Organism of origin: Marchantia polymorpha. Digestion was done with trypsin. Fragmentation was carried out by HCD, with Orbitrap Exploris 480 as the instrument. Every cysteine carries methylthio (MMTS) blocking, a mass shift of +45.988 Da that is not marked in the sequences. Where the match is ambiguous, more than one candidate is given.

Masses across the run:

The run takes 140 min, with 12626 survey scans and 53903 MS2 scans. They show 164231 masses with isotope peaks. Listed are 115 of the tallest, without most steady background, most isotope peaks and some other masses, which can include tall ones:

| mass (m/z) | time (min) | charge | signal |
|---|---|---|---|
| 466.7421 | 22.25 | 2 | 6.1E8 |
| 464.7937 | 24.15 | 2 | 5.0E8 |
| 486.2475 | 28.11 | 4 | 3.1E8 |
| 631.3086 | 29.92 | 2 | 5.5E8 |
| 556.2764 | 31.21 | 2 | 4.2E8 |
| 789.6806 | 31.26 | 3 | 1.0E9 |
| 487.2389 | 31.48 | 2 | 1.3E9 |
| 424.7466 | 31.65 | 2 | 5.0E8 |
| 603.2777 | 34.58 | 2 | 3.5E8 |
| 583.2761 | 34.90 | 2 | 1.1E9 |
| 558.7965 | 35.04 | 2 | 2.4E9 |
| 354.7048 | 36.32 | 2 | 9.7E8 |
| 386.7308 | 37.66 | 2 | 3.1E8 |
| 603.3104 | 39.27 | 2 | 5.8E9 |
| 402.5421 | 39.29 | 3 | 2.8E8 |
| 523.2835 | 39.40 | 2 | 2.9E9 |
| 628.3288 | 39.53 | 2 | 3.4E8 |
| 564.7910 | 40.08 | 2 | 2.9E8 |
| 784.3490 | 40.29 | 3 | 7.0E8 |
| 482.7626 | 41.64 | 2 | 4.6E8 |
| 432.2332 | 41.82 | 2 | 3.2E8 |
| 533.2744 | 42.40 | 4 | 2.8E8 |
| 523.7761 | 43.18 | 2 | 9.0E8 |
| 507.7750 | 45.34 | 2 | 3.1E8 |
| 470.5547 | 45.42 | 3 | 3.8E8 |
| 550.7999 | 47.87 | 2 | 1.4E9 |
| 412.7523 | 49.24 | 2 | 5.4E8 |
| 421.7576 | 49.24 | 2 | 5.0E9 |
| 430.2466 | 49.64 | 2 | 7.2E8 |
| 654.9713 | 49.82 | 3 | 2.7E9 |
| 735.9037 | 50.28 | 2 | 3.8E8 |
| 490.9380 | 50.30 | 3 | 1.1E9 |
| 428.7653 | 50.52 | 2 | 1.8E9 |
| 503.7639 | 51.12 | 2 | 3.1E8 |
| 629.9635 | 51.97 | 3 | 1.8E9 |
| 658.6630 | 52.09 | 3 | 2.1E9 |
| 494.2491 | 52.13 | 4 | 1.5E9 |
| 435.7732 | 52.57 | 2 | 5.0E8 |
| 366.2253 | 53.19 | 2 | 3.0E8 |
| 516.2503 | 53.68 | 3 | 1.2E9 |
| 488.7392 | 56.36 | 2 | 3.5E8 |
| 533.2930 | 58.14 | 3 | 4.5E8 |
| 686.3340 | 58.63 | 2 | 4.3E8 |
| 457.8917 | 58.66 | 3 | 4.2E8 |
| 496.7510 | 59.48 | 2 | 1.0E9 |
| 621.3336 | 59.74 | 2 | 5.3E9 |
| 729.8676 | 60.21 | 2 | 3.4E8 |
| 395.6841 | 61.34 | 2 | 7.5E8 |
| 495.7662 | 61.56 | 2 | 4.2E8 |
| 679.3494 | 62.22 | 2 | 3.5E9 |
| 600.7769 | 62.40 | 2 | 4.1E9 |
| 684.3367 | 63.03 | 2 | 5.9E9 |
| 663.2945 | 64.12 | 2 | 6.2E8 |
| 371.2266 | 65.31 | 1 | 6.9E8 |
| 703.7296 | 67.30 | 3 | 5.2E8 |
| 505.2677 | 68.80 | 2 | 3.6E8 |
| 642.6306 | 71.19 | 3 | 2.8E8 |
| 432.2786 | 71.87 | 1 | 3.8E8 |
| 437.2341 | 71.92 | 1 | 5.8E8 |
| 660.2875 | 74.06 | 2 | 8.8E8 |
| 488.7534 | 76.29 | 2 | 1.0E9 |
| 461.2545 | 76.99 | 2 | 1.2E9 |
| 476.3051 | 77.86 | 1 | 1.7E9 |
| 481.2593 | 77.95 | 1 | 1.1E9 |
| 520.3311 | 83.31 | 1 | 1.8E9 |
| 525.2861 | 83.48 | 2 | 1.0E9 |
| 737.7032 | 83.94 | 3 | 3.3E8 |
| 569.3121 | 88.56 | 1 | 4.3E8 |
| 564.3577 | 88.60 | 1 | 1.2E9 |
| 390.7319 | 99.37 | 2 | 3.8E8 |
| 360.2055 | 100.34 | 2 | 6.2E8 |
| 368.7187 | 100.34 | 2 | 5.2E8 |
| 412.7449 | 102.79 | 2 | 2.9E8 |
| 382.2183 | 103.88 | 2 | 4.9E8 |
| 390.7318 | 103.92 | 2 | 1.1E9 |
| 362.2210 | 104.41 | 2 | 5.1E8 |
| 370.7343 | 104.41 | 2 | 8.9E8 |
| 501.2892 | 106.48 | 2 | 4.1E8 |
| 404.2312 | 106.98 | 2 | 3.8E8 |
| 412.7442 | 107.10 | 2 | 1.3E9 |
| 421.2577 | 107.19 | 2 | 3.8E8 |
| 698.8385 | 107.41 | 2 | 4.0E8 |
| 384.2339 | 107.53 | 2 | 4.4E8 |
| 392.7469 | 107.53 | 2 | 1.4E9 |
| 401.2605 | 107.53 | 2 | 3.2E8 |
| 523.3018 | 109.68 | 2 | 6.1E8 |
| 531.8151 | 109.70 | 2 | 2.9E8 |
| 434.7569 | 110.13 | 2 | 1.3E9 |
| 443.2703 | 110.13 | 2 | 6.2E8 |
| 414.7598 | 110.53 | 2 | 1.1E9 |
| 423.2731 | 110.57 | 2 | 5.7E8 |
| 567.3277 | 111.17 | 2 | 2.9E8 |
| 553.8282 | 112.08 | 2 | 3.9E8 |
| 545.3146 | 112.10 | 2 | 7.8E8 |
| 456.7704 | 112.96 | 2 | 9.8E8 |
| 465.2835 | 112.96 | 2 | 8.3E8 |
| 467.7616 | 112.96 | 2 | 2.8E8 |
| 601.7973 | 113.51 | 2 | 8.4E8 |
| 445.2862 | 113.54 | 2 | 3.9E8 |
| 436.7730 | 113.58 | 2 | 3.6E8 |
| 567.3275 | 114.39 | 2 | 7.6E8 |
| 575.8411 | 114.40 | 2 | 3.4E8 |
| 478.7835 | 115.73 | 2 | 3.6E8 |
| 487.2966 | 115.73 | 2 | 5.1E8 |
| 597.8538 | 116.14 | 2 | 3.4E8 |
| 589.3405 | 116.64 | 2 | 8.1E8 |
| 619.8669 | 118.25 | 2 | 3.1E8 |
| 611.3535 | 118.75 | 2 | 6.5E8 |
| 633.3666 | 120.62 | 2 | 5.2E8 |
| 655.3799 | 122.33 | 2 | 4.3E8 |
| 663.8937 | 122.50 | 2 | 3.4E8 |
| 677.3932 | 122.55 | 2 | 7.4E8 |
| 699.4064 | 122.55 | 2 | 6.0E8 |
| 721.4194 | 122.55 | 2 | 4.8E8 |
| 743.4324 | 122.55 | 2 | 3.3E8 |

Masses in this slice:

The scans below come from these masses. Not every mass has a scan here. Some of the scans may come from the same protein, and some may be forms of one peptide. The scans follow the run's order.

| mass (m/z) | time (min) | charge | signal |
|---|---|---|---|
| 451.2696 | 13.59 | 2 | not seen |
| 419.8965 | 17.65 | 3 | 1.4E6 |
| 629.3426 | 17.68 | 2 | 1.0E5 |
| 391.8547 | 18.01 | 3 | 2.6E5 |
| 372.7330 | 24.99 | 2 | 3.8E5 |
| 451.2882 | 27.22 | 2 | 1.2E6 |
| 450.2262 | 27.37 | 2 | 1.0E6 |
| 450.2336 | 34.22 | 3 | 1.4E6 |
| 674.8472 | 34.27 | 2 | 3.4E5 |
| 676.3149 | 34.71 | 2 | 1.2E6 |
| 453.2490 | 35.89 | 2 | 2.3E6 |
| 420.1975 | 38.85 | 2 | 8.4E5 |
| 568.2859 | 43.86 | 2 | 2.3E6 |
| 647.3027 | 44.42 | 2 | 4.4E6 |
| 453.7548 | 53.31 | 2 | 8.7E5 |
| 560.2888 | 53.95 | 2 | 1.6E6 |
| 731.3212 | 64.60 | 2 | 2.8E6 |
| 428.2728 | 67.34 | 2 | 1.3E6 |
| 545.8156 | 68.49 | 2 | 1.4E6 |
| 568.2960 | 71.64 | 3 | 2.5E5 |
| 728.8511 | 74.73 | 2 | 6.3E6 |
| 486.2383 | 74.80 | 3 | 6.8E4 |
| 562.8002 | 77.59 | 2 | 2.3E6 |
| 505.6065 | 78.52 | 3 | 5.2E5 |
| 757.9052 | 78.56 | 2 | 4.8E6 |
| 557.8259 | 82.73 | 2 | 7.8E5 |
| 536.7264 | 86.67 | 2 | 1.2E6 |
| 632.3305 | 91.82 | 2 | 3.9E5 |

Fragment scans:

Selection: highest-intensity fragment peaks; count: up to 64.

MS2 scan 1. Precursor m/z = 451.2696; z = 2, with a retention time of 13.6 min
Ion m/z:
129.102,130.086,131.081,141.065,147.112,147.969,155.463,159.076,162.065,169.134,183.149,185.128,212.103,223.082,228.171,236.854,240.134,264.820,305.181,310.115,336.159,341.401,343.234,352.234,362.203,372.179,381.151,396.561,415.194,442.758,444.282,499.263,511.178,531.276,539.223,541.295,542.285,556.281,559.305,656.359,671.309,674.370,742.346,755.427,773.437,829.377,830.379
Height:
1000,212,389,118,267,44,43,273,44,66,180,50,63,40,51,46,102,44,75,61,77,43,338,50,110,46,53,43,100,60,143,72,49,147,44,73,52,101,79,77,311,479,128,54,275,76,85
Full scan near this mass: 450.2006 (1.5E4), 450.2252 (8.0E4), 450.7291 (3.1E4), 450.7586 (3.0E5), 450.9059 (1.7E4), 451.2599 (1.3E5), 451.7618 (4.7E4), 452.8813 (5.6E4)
Rank 1: KVTETPVK
Match confidence: very high
Matched peaks: y1-H2O = 129.102 | y1-NH3 = 130.086 | y1 = 147.112 | b2 = 228.171 | y3 = 343.234 | p-NH3²⁺ = 442.758 | y4 = 444.282 | b5-H2O = 541.295 | b5-NH3 = 542.285 | b5 = 559.305 | b6 = 656.359 | y6 = 674.370 | b7 = 755.427 | y7 = 773.437

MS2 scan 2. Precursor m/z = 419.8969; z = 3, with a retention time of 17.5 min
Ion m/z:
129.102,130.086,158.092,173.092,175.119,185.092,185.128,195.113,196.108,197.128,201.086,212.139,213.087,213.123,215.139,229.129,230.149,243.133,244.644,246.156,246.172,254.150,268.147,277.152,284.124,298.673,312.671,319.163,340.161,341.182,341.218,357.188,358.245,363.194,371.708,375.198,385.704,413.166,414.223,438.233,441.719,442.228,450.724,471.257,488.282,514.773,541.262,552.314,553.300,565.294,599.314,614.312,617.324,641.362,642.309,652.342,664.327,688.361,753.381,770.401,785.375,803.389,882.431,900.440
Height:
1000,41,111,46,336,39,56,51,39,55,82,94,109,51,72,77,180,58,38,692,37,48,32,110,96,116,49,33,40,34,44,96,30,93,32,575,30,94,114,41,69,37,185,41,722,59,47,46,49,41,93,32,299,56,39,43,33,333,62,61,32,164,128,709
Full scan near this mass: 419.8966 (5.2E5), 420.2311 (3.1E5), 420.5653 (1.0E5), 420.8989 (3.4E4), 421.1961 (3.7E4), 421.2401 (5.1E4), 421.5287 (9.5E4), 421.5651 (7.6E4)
Rank 1: KTKPDAELEAR
Match confidence: very high
Matched peaks: y1-NH3 = 158.092 | int(AE-CO) = 173.092 | y1 = 175.119 | int(PD-CO) = 185.092 | int(AE) = 201.086 | b2-H2O = 212.139 | int(PD) = 213.087 | b2-NH3 = 213.123 | int(EL-CO) = 215.139 | y2-NH3 = 229.129 | b2 = 230.149 | int(EL) = 243.133 | y4²⁺ = 244.644 | y2 = 246.156 | b5-NH3²⁺ = 277.152 | int(PDA) = 284.124 | b6-NH3²⁺ = 312.671 | int(KPD) = 341.182 | b3-NH3 = 341.218 | y3-H2O = 357.188 | b3 = 358.245 | y3 = 375.198 | b7²⁺ = 385.704 | int(PDAE) = 413.166 | p-NH3³⁺ = 414.223 | y8-H2O²⁺ = 441.719 | int(TKPD) = 442.228 | y8²⁺ = 450.724 | y4-NH3 = 471.257 | y4 = 488.282 | y9²⁺ = 514.773 | b5-H2O = 552.314 | b5-NH3 = 553.300 | y10²⁺ = 565.294 | y5-H2O = 599.314 | y5 = 617.324 | b6 = 641.362 | y6 = 688.361 | b7-NH3 = 753.381 | b7 = 770.401 | y7-H2O = 785.375 | y7 = 803.389 | y8-H2O = 882.431 | y8 = 900.440

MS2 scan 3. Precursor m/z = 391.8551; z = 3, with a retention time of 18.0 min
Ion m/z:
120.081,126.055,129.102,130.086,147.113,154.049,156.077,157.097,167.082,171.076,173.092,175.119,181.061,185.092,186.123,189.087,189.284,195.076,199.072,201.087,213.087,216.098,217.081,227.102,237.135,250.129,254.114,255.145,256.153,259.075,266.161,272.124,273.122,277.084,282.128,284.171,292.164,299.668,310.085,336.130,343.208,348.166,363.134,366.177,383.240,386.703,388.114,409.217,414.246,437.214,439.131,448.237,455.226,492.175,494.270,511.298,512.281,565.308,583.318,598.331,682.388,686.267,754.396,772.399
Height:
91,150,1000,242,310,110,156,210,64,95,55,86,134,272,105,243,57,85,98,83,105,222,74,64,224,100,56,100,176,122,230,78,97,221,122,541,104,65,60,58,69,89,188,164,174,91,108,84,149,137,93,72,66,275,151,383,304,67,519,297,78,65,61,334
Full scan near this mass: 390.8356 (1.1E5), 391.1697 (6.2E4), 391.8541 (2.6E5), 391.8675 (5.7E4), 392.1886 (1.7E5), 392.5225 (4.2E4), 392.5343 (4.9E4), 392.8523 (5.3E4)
Rank 1: SQM[Oxidation]EVAEVHK
Match confidence: very high
Matched peaks: y1-H2O = 129.102 | y1-NH3 = 130.086 | y1 = 147.113 | b2-NH3 = 199.072 | b2 = 216.098 | y2-H2O = 266.161 | y2 = 284.171 | y5²⁺ = 292.164 | int(EVH-H2O) = 348.166 | b3 = 363.134 | int(EVH) = 366.177 | y3 = 383.240 | int(AEVH) = 437.214 | b4 = 492.175 | y4-H2O = 494.270 | y4 = 512.281 | y5-H2O = 565.308 | y5 = 583.318 | y6 = 682.388

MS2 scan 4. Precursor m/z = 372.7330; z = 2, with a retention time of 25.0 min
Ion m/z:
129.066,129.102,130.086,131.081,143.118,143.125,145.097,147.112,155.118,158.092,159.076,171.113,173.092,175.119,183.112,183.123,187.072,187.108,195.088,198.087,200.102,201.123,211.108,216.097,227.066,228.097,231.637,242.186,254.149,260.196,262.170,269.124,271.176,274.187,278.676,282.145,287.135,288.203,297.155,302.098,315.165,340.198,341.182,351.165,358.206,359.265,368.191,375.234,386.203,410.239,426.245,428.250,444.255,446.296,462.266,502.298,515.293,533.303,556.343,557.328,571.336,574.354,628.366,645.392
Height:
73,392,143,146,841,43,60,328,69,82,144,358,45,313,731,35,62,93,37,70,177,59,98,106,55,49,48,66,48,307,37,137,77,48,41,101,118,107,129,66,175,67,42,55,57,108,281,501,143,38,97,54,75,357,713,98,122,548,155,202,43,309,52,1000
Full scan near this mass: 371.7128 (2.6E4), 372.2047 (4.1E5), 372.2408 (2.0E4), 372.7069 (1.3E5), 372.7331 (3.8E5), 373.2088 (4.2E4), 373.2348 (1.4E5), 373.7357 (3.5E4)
Rank 1: VAQSVIK
Match confidence: very high
Matched peaks: y1-H2O = 129.102 | y1-NH3 = 130.086 | a2 = 143.118 | y1 = 147.112 | b2 = 171.113 | int(SV) = 187.108 | int(QS-H2O) = 198.087 | int(AQ) = 200.102 | int(QS) = 216.097 | y2-H2O = 242.186 | y2 = 260.196 | int(AQS-H2O) = 269.124 | a3 = 271.176 | y5-H2O²⁺ = 278.676 | b3-NH3 = 282.145 | int(AQS) = 287.135 | int(QSV-H2O) = 297.155 | int(QSV) = 315.165 | a4 = 358.206 | y3 = 359.265 | b4-H2O = 368.191 | b4 = 386.203 | int(QSVI) = 428.250 | y4 = 446.296 | y5-H2O = 556.343 | y5-NH3 = 557.328 | y5 = 574.354 | y6-NH3 = 628.366 | y6 = 645.392

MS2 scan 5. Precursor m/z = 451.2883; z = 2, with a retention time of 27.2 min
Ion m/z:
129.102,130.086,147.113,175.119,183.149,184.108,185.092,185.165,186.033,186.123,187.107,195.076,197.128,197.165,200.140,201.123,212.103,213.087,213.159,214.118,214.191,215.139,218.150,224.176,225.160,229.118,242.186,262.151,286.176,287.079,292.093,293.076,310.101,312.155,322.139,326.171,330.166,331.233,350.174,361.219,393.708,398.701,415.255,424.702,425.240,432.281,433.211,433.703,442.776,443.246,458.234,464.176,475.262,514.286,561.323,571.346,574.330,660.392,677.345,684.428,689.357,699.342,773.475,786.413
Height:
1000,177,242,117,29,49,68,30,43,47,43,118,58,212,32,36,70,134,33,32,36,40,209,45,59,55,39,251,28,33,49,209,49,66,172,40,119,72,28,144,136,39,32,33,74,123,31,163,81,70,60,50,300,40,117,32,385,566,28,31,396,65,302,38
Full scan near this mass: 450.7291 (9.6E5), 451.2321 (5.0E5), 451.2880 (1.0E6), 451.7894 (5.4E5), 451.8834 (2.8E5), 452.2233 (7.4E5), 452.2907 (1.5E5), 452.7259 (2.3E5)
Rank 1: KIVETLAK
Match confidence: very high
Matched peaks: y1-H2O = 129.102 | y1-NH3 = 130.086 | y1 = 147.113 | y2-H2O = 200.140 | y2-NH3 = 201.123 | a2 = 214.191 | y2 = 218.150 | b2-H2O = 224.176 | b2-NH3 = 225.160 | b2 = 242.186 | b5²⁺ = 286.176 | int(VET-H2O) = 312.155 | int(VET) = 330.166 | y3 = 331.233 | y4-NH3 = 415.255 | y4 = 432.281 | p-NH3²⁺ = 442.776 | int(IVET) = 443.246 | y5 = 561.323 | b5 = 571.346 | y6 = 660.392 | b6 = 684.428 | y7 = 773.475
Probable co-eluting peptide: NPDVNVSR (2+), giving y1 = 175.119 | b2 = 212.103 | y2 = 262.151 | y3 = 361.219 | y4 = 475.262 | y5 = 574.330 | y6 = 689.357 | y7 = 786.413

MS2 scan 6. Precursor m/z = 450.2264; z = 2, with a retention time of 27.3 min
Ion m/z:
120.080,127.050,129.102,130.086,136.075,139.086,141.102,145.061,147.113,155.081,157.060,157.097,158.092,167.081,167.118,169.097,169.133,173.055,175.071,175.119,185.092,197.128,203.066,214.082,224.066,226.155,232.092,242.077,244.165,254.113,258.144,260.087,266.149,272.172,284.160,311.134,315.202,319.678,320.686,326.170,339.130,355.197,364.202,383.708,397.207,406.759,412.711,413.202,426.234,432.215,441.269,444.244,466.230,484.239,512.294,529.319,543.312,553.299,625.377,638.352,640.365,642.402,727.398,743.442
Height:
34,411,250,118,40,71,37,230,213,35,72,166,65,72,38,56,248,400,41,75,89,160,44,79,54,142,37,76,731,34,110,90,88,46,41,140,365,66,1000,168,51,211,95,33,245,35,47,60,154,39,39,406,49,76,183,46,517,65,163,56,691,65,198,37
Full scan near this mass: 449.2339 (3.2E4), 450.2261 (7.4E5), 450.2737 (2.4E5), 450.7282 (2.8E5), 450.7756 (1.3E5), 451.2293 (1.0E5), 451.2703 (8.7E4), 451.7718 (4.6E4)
Rank 1: GDSPVEAPK
Match confidence: very high
Matched peaks: y1-H2O = 129.102 | y1-NH3 = 130.086 | int(AP-CO) = 141.102 | a2 = 145.061 | y1 = 147.113 | int(SP-CO) = 157.097 | int(SP-H2O) = 167.081 | int(AP) = 169.097 | int(PV-CO) = 169.133 | b2 = 173.055 | int(DS-CO) = 175.071 | int(SP) = 185.092 | int(PV) = 197.128 | int(DS) = 203.066 | y2-H2O = 226.155 | a3 = 232.092 | b3-H2O = 242.077 | y2 = 244.165 | b3 = 260.087 | int(SPV-H2O) = 266.149 | int(SPV) = 284.160 | y3 = 315.202 | y6²⁺ = 320.686 | int(PVE) = 326.170 | b4-H2O = 339.130 | y7-H2O²⁺ = 355.197 | y7²⁺ = 364.202 | int(PVEA) = 397.207 | y8-H2O²⁺ = 412.711 | y8-NH3²⁺ = 413.202 | y4-H2O = 426.234 | y4 = 444.244 | y5 = 543.312 | y6 = 640.365 | y7 = 727.398

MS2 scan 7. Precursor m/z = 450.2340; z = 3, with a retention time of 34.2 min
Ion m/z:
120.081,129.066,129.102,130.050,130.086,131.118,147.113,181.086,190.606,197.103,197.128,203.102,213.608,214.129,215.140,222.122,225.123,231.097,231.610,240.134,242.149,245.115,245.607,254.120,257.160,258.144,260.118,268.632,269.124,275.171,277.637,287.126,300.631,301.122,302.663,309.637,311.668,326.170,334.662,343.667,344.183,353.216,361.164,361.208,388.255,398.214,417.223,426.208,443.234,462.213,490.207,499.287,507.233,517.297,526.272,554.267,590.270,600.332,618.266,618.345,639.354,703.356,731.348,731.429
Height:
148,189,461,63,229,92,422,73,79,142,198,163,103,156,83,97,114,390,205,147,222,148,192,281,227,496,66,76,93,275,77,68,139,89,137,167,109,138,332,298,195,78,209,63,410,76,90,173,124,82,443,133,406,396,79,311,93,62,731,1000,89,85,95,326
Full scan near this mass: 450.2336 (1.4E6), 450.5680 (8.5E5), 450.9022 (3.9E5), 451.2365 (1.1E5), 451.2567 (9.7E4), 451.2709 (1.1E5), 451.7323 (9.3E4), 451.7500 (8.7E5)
Rank 1: GRM[Oxidation]EQLTELQK
Match confidence: very high
Matched peaks: y1-H2O = 129.102 | y1-NH3 = 130.086 | y1 = 147.113 | b3²⁺ = 181.086 | b2-NH3 = 197.103 | int(LT-H2O) = 197.128 | int(TE-CO) = 203.102 | b2 = 214.129 | int(LT) = 215.140 | int(TE) = 231.097 | int(QL) = 242.149 | b4²⁺ = 245.607 | y2-H2O = 257.160 | y2-NH3 = 258.144 | y2 = 275.171 | b5-H2O²⁺ = 300.631 | b5-NH3²⁺ = 301.122 | b5²⁺ = 309.637 | int(LTE-H2O) = 326.170 | int(LTE) = 344.183 | b3 = 361.164 | y3 = 388.255 | b4-CH4SO = 426.208 | a4 = 462.213 | b4 = 490.207 | y4-H2O = 499.287 | y4 = 517.297 | b5-CH4SO = 554.267 | a5 = 590.270 | y5-H2O = 600.332 | b5 = 618.266 | y5 = 618.345 | a6 = 703.356 | b6 = 731.348 | y6 = 731.429

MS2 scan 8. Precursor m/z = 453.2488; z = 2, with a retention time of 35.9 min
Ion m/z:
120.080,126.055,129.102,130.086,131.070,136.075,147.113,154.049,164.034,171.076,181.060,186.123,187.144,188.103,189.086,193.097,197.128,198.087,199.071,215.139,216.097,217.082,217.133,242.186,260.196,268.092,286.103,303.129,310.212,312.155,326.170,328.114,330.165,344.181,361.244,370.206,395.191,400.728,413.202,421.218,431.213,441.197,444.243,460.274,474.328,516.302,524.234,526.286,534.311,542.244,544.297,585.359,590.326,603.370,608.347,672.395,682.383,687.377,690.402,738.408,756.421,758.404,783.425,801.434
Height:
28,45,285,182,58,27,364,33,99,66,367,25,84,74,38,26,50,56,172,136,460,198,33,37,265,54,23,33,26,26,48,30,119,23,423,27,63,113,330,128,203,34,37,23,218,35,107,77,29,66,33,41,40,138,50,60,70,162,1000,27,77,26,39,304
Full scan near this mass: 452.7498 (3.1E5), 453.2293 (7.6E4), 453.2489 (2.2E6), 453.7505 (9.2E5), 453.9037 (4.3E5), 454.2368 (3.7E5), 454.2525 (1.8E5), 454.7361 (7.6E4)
Rank 1: SQSEITLK
Match confidence: very high
Matched peaks: y1-H2O = 129.102 | y1-NH3 = 130.086 | y1 = 147.113 | int(IT-CO) = 187.144 | a2 = 188.103 | int(SE-CO) = 189.086 | int(IT-H2O) = 197.128 | b2-H2O = 198.087 | b2-NH3 = 199.071 | int(IT) = 215.139 | b2 = 216.097 | int(SE) = 217.082 | y2-H2O = 242.186 | y2 = 260.196 | b3-NH3 = 286.103 | b3 = 303.129 | int(SEI-H2O) = 312.155 | int(EIT-H2O) = 326.170 | int(SEI) = 330.165 | int(EIT) = 344.181 | y3 = 361.244 | y7-H2O²⁺ = 400.728 | int(SEIT) = 431.213 | p-H2O²⁺ = 444.243 | y4 = 474.328 | y5-H2O = 585.359 | y5 = 603.370 | y6-H2O = 672.395 | y6 = 690.402 | y7-NH3 = 801.434

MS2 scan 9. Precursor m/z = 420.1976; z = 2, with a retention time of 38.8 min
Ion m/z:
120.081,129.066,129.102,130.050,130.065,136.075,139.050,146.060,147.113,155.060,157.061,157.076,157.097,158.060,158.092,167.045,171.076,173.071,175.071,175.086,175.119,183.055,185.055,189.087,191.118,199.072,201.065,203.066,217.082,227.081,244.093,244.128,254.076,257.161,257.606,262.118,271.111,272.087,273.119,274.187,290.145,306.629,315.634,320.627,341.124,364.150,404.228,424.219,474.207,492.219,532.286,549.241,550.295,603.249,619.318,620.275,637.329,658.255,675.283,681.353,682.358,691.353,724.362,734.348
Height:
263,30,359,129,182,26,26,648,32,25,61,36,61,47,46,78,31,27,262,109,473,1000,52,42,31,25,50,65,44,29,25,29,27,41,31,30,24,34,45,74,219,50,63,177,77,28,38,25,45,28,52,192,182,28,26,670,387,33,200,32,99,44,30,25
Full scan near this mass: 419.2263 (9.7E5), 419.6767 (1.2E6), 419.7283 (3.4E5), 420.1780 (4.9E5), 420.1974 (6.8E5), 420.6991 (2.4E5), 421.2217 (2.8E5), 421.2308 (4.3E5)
Rank 1: DSSEFVR
Match confidence: high
Matched peaks: imm. F = 120.081 | y1-NH3 = 158.092 | a2 = 175.071 | y1 = 175.119 | b2-H2O = 185.055 | b2 = 203.066 | y2-NH3 = 257.161 | b3-H2O = 272.087 | y2 = 274.187 | int(SEF) = 364.150 | y3-NH3 = 404.228 | y4-H2O = 532.286 | y4 = 550.295 | y5-H2O = 619.318 | y5 = 637.329 | y6 = 724.362

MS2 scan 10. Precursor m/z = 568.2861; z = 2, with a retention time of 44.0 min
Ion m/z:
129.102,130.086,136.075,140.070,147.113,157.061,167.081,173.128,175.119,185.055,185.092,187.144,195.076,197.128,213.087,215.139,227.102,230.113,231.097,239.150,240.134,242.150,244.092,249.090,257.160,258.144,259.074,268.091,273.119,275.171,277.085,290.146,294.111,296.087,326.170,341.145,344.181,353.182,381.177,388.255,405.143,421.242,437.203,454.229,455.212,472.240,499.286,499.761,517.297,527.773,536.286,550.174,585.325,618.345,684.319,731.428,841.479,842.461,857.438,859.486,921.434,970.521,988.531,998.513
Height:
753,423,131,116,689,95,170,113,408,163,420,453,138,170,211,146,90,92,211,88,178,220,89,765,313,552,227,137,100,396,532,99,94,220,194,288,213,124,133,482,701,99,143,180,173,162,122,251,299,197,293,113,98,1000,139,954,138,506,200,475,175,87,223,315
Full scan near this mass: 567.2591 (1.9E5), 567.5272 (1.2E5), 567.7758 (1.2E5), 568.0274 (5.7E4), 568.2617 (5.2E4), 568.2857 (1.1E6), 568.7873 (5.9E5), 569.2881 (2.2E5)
Against scan 7, this peptide measures about 213.12 Da lighter. Recurring here: scan 7's y1, y2, y3, y4, y5 and y6. Shifted by that mass: scan 7's b4 to 277.085 (b2 here), b5 to 405.143 (b3 here).
Rank 1: M[Oxidation]EQLTELQK
Match confidence: very high
Matched peaks: y1-H2O = 129.102 | y1-NH3 = 130.086 | y1 = 147.113 | int(LT-CO) = 187.144 | int(LT-H2O) = 197.128 | b2-CH4SO = 213.087 | int(LT) = 215.139 | int(TE) = 231.097 | int(QL) = 242.150 | a2 = 249.090 | y2-H2O = 257.160 | y2-NH3 = 258.144 | b2-H2O = 259.074 | y2 = 275.171 | b2 = 277.085 | int(LTE-H2O) = 326.170 | b3-CH4SO = 341.145 | int(LTE) = 344.181 | y3 = 388.255 | b3 = 405.143 | y7-H2O²⁺ = 421.242 | b4-CH4SO = 454.229 | int(EQLT) = 472.240 | y4-H2O = 499.286 | y4 = 517.297 | p-CH4SO²⁺ = 536.286 | y5 = 618.345 | b6-CH4SO = 684.319 | y6 = 731.428 | y7-H2O = 841.479 | y7-NH3 = 842.461 | y7 = 859.486 | y8-H2O = 970.521 | y8 = 988.531

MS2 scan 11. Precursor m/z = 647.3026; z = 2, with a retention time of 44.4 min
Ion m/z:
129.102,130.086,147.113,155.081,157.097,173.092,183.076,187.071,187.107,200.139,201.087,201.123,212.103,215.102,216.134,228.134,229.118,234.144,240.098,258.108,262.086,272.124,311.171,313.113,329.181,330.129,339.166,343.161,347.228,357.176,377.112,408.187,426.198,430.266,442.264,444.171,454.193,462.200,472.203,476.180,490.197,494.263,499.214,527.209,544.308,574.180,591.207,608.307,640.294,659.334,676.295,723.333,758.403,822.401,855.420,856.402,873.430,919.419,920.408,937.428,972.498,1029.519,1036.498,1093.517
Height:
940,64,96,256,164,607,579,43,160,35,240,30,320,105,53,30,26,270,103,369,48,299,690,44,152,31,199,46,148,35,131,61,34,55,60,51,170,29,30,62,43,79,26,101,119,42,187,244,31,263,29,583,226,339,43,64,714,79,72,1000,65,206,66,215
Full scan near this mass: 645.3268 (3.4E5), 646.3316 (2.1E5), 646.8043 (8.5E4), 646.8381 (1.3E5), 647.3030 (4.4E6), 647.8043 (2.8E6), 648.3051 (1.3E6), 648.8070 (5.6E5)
Rank 1: EAGVDVDNM[Oxidation]ISK
Match confidence: very high
Matched peaks: y1-H2O = 129.102 | y1-NH3 = 130.086 | y1 = 147.113 | int(GV) = 157.097 | a2 = 173.092 | b2-H2O = 183.076 | int(VD-CO) = 187.107 | b2 = 201.087 | int(IS) = 201.123 | int(VD) = 215.102 | y2-H2O = 216.134 | int(AGV) = 228.134 | y2 = 234.144 | b3-H2O = 240.098 | b3 = 258.108 | int(NM[Oxidation]) = 262.086 | int(GVD) = 272.124 | a4 = 329.181 | int(DVD) = 330.129 | b4-H2O = 339.166 | int(AGVD) = 343.161 | y3 = 347.228 | b4 = 357.176 | int(DNM[Oxidation]) = 377.112 | y4-CH4SO = 430.266 | int(DVDN) = 444.171 | b5-H2O = 454.193 | int(NM[Oxidation]IS) = 462.200 | b5 = 472.203 | int(VDNM[Oxidation]) = 476.180 | int(DNM[Oxidation]I) = 490.197 | y4 = 494.263 | y5-CH4SO = 544.308 | y5 = 608.307 | y6-CH4SO = 659.334 | y6 = 723.333 | y7-CH4SO = 758.403 | y7 = 822.401 | y8-CH4SO = 873.430 | y8-H2O = 919.419 | y8-NH3 = 920.408 | y8 = 937.428 | y9-CH4SO = 972.498 | y10-CH4SO = 1029.519 | y9 = 1036.498 | y10 = 1093.517

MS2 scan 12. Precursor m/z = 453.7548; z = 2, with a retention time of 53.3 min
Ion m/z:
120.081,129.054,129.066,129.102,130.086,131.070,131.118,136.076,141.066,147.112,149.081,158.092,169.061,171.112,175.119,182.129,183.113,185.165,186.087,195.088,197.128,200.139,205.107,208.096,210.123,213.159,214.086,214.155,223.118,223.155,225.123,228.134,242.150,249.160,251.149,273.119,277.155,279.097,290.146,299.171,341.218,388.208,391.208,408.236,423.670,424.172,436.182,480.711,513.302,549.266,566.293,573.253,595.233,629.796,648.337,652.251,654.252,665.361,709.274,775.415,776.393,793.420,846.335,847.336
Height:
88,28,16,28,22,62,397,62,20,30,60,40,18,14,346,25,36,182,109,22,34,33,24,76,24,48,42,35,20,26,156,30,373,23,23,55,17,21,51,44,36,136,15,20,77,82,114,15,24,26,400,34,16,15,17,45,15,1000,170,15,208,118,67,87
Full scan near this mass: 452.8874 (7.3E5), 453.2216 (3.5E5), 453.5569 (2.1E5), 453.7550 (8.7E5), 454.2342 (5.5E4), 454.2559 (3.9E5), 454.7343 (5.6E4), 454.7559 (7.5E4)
Rank 1: LQVIYDR
Match confidence: moderate
Matched peaks: imm. Y = 136.076 | y1-NH3 = 158.092 | y1 = 175.119 | int(VI-CO) = 185.165 | int(QV-CO) = 200.139 | int(VI) = 213.159 | a2 = 214.155 | b2-NH3 = 225.123 | int(QV) = 228.134 | b2 = 242.150 | int(IY-CO) = 249.160 | y2-NH3 = 273.119 | int(IY) = 277.155 | int(YD) = 279.097 | y2 = 290.146 | b3 = 341.218 | y6-H2O²⁺ = 388.208 | y3-NH3 = 436.182 | y4-NH3 = 549.266 | y4 = 566.293 | y5-NH3 = 648.337 | y5 = 665.361 | y6-H2O = 775.415 | y6-NH3 = 776.393 | y6 = 793.420

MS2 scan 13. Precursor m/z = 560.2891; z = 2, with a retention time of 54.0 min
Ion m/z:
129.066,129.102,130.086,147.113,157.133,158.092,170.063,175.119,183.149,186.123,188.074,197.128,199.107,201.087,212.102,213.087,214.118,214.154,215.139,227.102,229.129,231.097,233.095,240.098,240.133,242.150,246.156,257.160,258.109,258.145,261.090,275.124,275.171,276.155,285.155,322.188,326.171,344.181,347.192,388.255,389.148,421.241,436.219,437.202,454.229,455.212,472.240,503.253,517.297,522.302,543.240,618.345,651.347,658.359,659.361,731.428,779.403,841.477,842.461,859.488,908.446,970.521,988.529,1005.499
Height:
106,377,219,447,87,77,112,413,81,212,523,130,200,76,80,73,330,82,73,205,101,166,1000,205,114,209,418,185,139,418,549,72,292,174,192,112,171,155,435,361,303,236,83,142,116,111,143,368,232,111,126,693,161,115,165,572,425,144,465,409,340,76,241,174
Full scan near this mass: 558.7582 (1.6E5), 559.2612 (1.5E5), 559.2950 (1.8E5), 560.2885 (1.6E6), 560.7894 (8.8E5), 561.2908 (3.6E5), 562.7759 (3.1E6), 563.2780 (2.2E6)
Against scan 10, this peptide measures about 15.99 Da lighter. The peaks in common include that scan's y1, y2, y3, y4, y5, y6, y7 and y8. Shifted by that mass: scan 10's b2 to 261.090, b3 to 389.148.
Rank 1: MEQLTELQK
Match confidence: very high
Matched peaks: y1-H2O = 129.102 | y1-NH3 = 130.086 | y1 = 147.113 | int(LT-H2O) = 197.128 | int(TE-H2O) = 213.087 | int(QL-CO) = 214.154 | int(LT) = 215.139 | int(TE) = 231.097 | a2 = 233.095 | int(EQ-H2O) = 240.098 | int(QL) = 242.150 | y2-H2O = 257.160 | int(EQ) = 258.109 | y2-NH3 = 258.145 | b2 = 261.090 | y2 = 275.171 | int(LTE-H2O) = 326.171 | int(LTE) = 344.181 | y3 = 388.255 | b3 = 389.148 | y7-H2O²⁺ = 421.241 | int(EQLT) = 472.240 | y4 = 517.297 | y5 = 618.345 | y6 = 731.428 | y7-H2O = 841.477 | y7-NH3 = 842.461 | y7 = 859.488 | y8-H2O = 970.521 | y8 = 988.529

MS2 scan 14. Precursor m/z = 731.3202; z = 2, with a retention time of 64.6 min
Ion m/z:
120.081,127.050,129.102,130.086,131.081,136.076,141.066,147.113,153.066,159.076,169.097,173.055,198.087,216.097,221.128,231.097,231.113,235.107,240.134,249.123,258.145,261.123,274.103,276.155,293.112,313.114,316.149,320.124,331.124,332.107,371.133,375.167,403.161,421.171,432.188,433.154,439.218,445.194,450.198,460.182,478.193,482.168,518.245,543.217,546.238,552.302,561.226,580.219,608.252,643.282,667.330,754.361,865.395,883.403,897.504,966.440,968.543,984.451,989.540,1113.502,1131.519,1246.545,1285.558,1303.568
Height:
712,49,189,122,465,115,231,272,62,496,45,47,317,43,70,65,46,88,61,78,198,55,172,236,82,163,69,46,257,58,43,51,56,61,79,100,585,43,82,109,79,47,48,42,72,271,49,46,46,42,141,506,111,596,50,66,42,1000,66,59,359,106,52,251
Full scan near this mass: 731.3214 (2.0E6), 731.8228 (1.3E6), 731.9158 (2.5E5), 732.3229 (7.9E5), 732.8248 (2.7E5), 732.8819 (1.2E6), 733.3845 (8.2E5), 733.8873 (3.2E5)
Rank 1: GTGDFTESDIYEK
Match confidence: very high
Matched peaks: imm. F = 120.081 | y1-H2O = 129.102 | y1-NH3 = 130.086 | a2 = 131.081 | imm. Y = 136.076 | b2-H2O = 141.066 | y1 = 147.113 | b2 = 159.076 | int(GD) = 173.055 | b3-H2O = 198.087 | b3 = 216.097 | int(FT-CO) = 221.128 | int(TE) = 231.097 | int(FT-H2O) = 231.113 | int(FT) = 249.123 | y2-H2O = 258.145 | int(TGD) = 274.103 | y2 = 276.155 | int(YE) = 293.112 | b4-H2O = 313.114 | int(SDI) = 316.149 | int(GDF) = 320.124 | b4 = 331.124 | int(ESD) = 332.107 | int(TGDF) = 421.171 | int(TESD) = 433.154 | y3 = 439.218 | int(ESDI) = 445.194 | a5 = 450.198 | b5-H2O = 460.182 | b5 = 478.193 | y4 = 552.302 | b6-H2O = 561.226 | y11-H2O²⁺ = 643.282 | y5 = 667.330 | y6 = 754.361 | y7-H2O = 865.395 | y7 = 883.403 | y8-H2O = 966.440 | y8 = 984.451 | y9-H2O = 1113.502 | y9 = 1131.519 | y10 = 1246.545 | y11-H2O = 1285.558 | y11 = 1303.568

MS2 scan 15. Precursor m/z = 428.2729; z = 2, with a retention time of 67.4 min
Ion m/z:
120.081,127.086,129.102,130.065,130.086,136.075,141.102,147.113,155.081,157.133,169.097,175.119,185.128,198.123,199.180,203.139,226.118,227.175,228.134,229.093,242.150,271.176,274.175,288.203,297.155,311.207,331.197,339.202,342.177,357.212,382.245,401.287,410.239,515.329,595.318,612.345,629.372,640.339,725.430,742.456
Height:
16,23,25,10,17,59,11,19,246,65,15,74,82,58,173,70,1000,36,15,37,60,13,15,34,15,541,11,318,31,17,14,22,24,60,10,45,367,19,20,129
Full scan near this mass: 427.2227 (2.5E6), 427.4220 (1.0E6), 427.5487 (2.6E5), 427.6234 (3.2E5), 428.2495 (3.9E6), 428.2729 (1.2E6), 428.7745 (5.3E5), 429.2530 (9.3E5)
Rank 1: LLNNILR
Match confidence: moderate
Runners-up: LLNNLLR - very low
These differ only by I and L, which have the same mass.
Matched peaks, taking the likeliest candidate: y1 = 175.119 | a2 = 199.180 | b2 = 227.175 | y2-NH3 = 271.176 | y2 = 288.203 | int(LNN) = 342.177 | y3 = 401.287 | y4 = 515.329 | y5-NH3 = 612.345 | y5 = 629.372 | y6-NH3 = 725.430 | y6 = 742.456

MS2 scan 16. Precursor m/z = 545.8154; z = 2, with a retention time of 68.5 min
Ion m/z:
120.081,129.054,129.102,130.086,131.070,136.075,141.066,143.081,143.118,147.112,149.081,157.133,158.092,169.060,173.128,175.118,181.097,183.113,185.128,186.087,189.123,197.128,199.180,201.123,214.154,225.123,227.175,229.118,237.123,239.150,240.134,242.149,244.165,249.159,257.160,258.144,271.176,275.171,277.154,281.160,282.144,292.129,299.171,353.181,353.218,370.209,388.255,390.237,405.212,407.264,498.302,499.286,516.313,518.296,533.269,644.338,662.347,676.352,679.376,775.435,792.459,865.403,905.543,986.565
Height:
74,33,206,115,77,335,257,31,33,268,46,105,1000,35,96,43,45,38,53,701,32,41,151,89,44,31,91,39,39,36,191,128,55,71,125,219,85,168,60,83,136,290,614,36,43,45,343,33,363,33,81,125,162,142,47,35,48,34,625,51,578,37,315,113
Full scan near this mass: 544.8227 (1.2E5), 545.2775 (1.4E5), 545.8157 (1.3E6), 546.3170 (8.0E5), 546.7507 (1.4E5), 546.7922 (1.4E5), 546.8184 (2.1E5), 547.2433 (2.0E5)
Rank 1: NALLYQLQK
Match confidence: very high
Matched peaks: y1-H2O = 129.102 | y1-NH3 = 130.086 | imm. Y = 136.075 | y1 = 147.112 | int(AL-CO) = 157.133 | a2 = 158.092 | b2-NH3 = 169.060 | int(AL) = 185.128 | b2 = 186.087 | int(LL-CO) = 199.180 | int(QL-CO) = 214.154 | int(LL) = 227.175 | int(QL) = 242.149 | int(LY-CO) = 249.159 | y2-H2O = 257.160 | y2-NH3 = 258.144 | a3 = 271.176 | y2 = 275.171 | int(LY) = 277.154 | b3-H2O = 281.160 | b3-NH3 = 282.144 | int(YQ) = 292.129 | b3 = 299.171 | int(QLQ) = 370.209 | y3 = 388.255 | int(LLY) = 390.237 | int(LYQ) = 405.212 | y4-H2O = 498.302 | y4-NH3 = 499.286 | y4 = 516.313 | int(LLYQ) = 518.296 | int(YQLQ) = 533.269 | y5-NH3 = 662.347 | y5 = 679.376 | y6-NH3 = 775.435 | y6 = 792.459 | y7 = 905.543

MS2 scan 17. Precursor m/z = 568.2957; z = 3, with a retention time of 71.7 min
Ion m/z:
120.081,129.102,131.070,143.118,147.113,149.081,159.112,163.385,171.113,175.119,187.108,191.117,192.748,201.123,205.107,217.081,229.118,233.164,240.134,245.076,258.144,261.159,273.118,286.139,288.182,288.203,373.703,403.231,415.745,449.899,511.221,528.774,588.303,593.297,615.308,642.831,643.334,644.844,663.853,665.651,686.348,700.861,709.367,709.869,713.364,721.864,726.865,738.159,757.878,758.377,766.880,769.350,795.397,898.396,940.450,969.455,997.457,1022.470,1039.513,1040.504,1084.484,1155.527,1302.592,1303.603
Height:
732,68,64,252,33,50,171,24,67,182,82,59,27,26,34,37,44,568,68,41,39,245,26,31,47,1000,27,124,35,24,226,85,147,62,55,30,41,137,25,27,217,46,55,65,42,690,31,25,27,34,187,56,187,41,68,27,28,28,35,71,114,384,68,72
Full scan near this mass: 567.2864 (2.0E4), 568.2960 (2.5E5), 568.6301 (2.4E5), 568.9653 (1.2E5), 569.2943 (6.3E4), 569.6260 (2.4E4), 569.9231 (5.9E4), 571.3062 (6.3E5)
Rank 1: LFASVEVGERPDDLR
Match confidence: very high
Matched peaks: imm. F = 120.081 | int(SV-CO) = 159.112 | y1 = 175.119 | int(SV) = 187.108 | int(VE-CO) = 201.123 | int(VE) = 229.118 | a2 = 233.164 | int(ASV-H2O) = 240.134 | int(ASV) = 258.144 | b2 = 261.159 | int(EVG) = 286.139 | y2 = 288.203 | y3 = 403.231 | y9²⁺ = 528.774 | y10²⁺ = 593.297 | y5 = 615.308 | y11²⁺ = 642.831 | y11²⁺ 13C = 643.334 | y12²⁺ = 686.348 | y13²⁺ = 721.864 | y14²⁺ = 795.397 | y8-NH3 = 940.450 | y9-NH3 = 1039.513

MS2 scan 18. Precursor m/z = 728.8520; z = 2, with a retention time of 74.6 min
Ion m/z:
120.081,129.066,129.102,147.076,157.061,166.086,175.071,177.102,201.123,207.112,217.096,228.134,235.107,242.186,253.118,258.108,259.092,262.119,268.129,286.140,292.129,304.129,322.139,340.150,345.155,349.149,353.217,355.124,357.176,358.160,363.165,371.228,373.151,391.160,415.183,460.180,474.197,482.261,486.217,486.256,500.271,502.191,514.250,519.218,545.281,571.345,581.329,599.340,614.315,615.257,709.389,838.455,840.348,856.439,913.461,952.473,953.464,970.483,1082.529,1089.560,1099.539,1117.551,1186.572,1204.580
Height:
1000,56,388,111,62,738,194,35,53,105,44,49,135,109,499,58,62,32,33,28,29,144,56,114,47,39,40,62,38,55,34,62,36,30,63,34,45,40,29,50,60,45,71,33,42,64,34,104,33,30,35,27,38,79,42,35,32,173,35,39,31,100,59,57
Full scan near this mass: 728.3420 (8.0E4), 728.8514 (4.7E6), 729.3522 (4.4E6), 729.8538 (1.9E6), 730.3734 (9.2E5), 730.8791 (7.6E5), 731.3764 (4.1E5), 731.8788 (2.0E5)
Rank 1: LKEEVQEGGFSSF
Match confidence: very high
Matched peaks: imm. F = 120.081 | int(SS-CO) = 147.076 | int(SS-H2O) = 157.061 | y1 = 166.086 | int(SS) = 175.071 | int(VQ) = 228.134 | y2-H2O = 235.107 | b2 = 242.186 | y2 = 253.118 | int(QE) = 258.108 | int(EE) = 259.092 | int(GGF) = 262.119 | int(GFS) = 292.129 | y3-H2O = 322.139 | y3 = 340.150 | int(GGFS) = 349.149 | b3-H2O = 353.217 | int(EVQ) = 357.176 | int(EEV) = 358.160 | b3 = 371.228 | int(EGGF) = 391.160 | b4-H2O = 482.261 | int(EEVQ) = 486.217 | int(KEEV) = 486.256 | b4 = 500.271 | a5 = 571.345 | b5-H2O = 581.329 | b5 = 599.340 | b6-H2O = 709.389 | y8-H2O = 840.348 | b7 = 856.439 | b8 = 913.461 | b9-H2O = 952.473 | b9-NH3 = 953.464 | b9 = 970.483 | a10 = 1089.560 | b10-H2O = 1099.539 | b10 = 1117.551 | b11-H2O = 1186.572 | b11 = 1204.580

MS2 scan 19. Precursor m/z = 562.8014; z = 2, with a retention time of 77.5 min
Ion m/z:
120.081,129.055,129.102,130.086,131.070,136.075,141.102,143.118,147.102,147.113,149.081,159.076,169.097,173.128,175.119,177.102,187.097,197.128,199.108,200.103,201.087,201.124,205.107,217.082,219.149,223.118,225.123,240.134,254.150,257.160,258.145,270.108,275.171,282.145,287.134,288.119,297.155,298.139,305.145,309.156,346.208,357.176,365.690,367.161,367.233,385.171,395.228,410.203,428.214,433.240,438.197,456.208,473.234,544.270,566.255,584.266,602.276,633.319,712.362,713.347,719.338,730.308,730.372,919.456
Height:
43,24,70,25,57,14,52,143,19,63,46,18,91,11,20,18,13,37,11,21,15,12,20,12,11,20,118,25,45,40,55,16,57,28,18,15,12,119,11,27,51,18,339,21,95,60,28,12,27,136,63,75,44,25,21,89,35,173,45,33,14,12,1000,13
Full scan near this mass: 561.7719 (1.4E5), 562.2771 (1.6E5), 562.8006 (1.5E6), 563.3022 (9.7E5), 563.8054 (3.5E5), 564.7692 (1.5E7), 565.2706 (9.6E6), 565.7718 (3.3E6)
Rank 1: [Gln->pyro-Glu]-QLGLPAESAQK
Match confidence: very high
Matched peaks: y1-H2O = 129.102 | y1-NH3 = 130.086 | int(PA-CO) = 141.102 | y1 = 147.113 | int(SA) = 159.076 | int(PA) = 169.097 | a2 = 197.128 | int(AQ) = 200.103 | int(AE) = 201.087 | int(ES) = 217.082 | b2 = 225.123 | a3 = 254.150 | y2-H2O = 257.160 | y2-NH3 = 258.145 | int(AES-H2O) = 270.108 | y2 = 275.171 | b3 = 282.145 | int(SAQ) = 287.134 | int(AES) = 288.119 | int(PAE) = 298.139 | y3 = 346.208 | y7-NH3²⁺ = 357.176 | y7²⁺ = 365.690 | a4 = 367.233 | int(PAES) = 385.171 | b4 = 395.228 | y4 = 433.240 | int(PAESA) = 456.208 | y5-H2O = 544.270 | int(PAESAQ) = 584.266 | y6 = 633.319 | y7-H2O = 712.362 | y7-NH3 = 713.347 | y7 = 730.372

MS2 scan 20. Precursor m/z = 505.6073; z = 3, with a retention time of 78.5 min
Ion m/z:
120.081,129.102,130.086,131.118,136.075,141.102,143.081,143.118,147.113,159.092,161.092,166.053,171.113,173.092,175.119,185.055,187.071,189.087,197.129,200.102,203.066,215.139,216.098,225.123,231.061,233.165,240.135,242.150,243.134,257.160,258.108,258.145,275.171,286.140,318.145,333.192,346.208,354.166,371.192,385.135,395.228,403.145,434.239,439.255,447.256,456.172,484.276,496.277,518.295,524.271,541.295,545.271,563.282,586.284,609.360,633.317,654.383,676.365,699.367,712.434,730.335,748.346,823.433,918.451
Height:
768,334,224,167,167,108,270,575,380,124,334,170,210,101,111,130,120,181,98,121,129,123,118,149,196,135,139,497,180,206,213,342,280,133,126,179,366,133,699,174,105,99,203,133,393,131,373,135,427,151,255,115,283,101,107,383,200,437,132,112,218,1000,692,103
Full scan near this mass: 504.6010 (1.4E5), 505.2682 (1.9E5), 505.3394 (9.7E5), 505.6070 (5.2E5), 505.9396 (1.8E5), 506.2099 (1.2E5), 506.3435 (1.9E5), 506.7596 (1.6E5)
Rank 1: LQELLGIDDATAQK
Match confidence: very high
Matched peaks: y1-H2O = 129.102 | y1-NH3 = 130.086 | y1 = 147.113 | b2-NH3 = 225.123 | b2 = 242.150 | y2-H2O = 257.160 | y2-NH3 = 258.145 | y2 = 275.171 | int(GID) = 286.140 | y3 = 346.208 | b3-NH3 = 354.166 | b3 = 371.192 | int(DDAT) = 403.145 | y4 = 447.256 | b4 = 484.276 | y5 = 518.295 | y6 = 633.317 | b6 = 654.383 | y7-H2O = 730.335 | y7 = 748.346 | y9 = 918.451

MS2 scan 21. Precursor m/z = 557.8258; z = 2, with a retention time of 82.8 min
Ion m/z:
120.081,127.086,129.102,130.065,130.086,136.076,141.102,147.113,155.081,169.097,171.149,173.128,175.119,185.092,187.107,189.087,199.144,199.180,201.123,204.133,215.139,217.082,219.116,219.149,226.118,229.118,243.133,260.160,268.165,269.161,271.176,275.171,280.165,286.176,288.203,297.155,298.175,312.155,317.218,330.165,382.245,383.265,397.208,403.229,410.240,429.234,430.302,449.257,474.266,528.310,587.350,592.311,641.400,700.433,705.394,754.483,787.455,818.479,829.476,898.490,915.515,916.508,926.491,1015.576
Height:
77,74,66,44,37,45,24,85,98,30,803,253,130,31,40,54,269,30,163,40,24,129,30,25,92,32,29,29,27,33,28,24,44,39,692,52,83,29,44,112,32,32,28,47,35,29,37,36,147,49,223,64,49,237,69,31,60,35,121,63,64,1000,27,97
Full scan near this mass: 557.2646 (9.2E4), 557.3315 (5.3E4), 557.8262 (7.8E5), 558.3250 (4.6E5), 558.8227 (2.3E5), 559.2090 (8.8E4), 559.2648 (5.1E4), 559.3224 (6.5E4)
Rank 1: VVSELIADIR
Match confidence: very high
Matched peaks: int(VS-H2O) = 169.097 | a2 = 171.149 | y1 = 175.119 | int(VS) = 187.107 | int(SE-CO) = 189.087 | b2 = 199.144 | int(DI-CO) = 201.123 | int(EL-CO) = 215.139 | int(SE) = 217.082 | int(DI) = 229.118 | int(EL) = 243.133 | b3-H2O = 268.165 | y2-NH3 = 271.176 | b3 = 286.176 | y2 = 288.203 | int(SEL-H2O) = 312.155 | int(SEL) = 330.165 | b4-H2O = 397.208 | y3 = 403.229 | int(VSEL) = 429.234 | y4 = 474.266 | y5 = 587.350 | y6 = 700.433 | y7 = 829.476 | y8-H2O = 898.490 | y8 = 916.508 | y9 = 1015.576

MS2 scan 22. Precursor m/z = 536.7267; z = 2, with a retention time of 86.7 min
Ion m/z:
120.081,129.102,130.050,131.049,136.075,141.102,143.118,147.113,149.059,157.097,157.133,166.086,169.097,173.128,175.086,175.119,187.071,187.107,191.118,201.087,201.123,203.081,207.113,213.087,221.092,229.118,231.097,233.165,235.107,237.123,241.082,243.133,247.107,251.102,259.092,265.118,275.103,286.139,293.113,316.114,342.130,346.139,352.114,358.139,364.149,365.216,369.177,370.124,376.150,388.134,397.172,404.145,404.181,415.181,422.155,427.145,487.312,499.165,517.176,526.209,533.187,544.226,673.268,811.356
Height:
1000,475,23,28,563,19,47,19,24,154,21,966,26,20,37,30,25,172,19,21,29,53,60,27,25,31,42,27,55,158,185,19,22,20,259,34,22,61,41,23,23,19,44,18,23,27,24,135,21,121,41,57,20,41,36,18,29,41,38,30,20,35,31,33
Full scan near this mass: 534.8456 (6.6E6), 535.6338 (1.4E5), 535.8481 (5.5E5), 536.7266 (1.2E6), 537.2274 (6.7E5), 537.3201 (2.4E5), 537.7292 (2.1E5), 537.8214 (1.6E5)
Rank 1: GVEEEEYAF
Match confidence: very high
Matched peaks: imm. F = 120.081 | a2 = 129.102 | imm. Y = 136.075 | b2 = 157.097 | y1 = 166.086 | int(VE-CO) = 201.123 | int(YA-CO) = 207.113 | int(VE) = 229.118 | int(EE-CO) = 231.097 | int(YA) = 235.107 | y2 = 237.123 | int(EE-H2O) = 241.082 | int(EE) = 259.092 | int(EY-CO) = 265.118 | int(EY-H2O) = 275.103 | b3 = 286.139 | int(EY) = 293.113 | int(EYA-H2O) = 346.139 | int(EYA) = 364.149 | int(EEE-H2O) = 370.124 | int(EEE) = 388.134 | b4-H2O = 397.172 | int(EEY-H2O) = 404.145 | b4 = 415.181 | int(EEY) = 422.155 | int(EEEE) = 517.176 | b5-H2O = 526.209 | b5 = 544.226 | b6 = 673.268

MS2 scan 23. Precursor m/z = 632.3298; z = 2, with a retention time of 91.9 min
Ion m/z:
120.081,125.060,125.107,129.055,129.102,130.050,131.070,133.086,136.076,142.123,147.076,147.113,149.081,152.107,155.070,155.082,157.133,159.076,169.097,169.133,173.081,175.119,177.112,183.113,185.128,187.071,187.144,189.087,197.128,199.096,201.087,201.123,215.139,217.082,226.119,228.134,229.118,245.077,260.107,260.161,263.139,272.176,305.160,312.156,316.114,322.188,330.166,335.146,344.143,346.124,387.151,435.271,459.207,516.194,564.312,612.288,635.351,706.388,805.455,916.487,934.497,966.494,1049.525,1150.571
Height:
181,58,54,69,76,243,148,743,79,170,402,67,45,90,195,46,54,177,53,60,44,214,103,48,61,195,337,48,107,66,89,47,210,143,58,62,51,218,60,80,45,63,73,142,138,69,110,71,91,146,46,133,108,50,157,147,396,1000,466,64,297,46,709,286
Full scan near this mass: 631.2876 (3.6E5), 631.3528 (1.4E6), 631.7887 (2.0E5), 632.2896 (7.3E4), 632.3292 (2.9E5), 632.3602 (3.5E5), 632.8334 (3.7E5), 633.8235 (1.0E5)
Rank 1: LTDEVAAELFR
Match confidence: very high
Matched peaks: imm. F = 120.081 | y1 = 175.119 | a2 = 187.144 | int(TD-CO) = 189.087 | b2-H2O = 197.128 | int(AE) = 201.087 | int(EV-CO) = 201.123 | b2 = 215.139 | int(TD) = 217.082 | int(EV) = 229.118 | int(DE) = 245.077 | y2-NH3 = 305.160 | b3-H2O = 312.156 | y2 = 322.188 | b3 = 330.166 | int(DEV) = 344.143 | int(TDE) = 346.124 | y3 = 435.271 | b4 = 459.207 | y4 = 564.312 | y5 = 635.351 | y6 = 706.388 | y7 = 805.455 | y8-H2O = 916.487 | y8 = 934.497 | y9 = 1049.525 | y10 = 1150.571

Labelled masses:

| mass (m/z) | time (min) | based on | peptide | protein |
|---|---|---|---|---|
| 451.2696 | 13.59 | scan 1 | KVTETPVK | Uncharacterized protein (A0A176VGT0) |
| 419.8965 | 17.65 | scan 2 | KTKPDAELEAR | Uncharacterized protein (A0A176VYW6) |
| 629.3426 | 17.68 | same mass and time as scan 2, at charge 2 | KTKPDAELEAR | Uncharacterized protein (A0A176VYW6) |
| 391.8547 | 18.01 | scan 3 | SQM[Oxidation]EVAEVHK | Uncharacterized protein (A0A176VYW6) |
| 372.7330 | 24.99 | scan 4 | VAQSVIK | Uncharacterized protein (A0A176VGT0) |
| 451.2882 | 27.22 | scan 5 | KIVETLAK | Uncharacterized protein (A0A176VYW6) |
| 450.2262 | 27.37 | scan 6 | GDSPVEAPK | Uncharacterized protein (A0A176VYW6) |
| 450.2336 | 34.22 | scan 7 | GRM[Oxidation]EQLTELQK | Uncharacterized protein (A0A176VYW6) |
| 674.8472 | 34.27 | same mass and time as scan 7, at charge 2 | GRM[Oxidation]EQLTELQK | Uncharacterized protein (A0A176VYW6) |
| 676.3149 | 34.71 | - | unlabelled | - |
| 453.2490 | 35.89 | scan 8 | SQSEITLK | Uncharacterized protein (A0A176VYW6) |
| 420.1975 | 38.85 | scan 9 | DSSEFVR | Uncharacterized protein (A0A176VYW6) |
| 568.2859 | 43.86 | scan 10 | M[Oxidation]EQLTELQK | Uncharacterized protein (A0A176VYW6) |
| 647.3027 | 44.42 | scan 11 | EAGVDVDNM[Oxidation]ISK | Uncharacterized protein (A0A176VYW6) |
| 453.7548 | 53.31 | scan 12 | LQVIYDR (uncertain) | Uncharacterized protein (A0A176VGT0), if the peptide is right |
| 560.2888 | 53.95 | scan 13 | MEQLTELQK | Uncharacterized protein (A0A176VYW6) |
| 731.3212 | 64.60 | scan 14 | GTGDFTESDIYEK | Uncharacterized protein (A0A176VYW6) |
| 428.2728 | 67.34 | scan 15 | LLNNILR (I or L uncertain) | Uncharacterized protein (A0A176VGT0) |
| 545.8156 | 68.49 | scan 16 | NALLYQLQK | Uncharacterized protein (A0A176VGT0) |
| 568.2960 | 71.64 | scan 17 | LFASVEVGERPDDLR | Uncharacterized protein (A0A176VGT0) |
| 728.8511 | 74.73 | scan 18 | LKEEVQEGGFSSF | Uncharacterized protein (A0A176VYW6) |
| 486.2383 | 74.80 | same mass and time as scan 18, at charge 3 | LKEEVQEGGFSSF | Uncharacterized protein (A0A176VYW6) |
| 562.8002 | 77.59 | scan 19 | [Gln->pyro-Glu]-QLGLPAESAQK | Uncharacterized protein (A0A176VYW6) |
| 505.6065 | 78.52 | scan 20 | LQELLGIDDATAQK | Uncharacterized protein (A0A176VYW6) |
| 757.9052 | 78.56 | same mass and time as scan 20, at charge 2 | LQELLGIDDATAQK | Uncharacterized protein (A0A176VYW6) |
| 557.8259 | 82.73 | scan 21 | VVSELIADIR | Uncharacterized protein (A0A176VYW6) |
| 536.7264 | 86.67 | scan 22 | GVEEEEYAF | Uncharacterized protein (A0A176VYW6) |
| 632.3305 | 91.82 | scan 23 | LTDEVAAELFR | Uncharacterized protein (A0A176VYW6) |

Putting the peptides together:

- Scans 1, 4, 15, 16 and 17: 5 peptides of Uncharacterized protein (AXG93_3818s1270, A0A176VGT0). These scans cover residues 9-15, 125-132, 284-290, 349-363 and 388-396 of its 1081 residues. Scan 12 may belong here too.
- Scans 2, 3, 5, 6, 7, 8, 9, 10, 11, 13, 14, 18, 19, 20, 21, 22 and 23: 16 peptides of Uncharacterized protein (AXG93_1712s1150, A0A176VYW6). These scans cover residues 342-352, 653-671, 693-703, 708-715, 753-759, 770-779, 802-823, 856-867, 885-897, 911-918 and 988-1023 of its 1023 residues.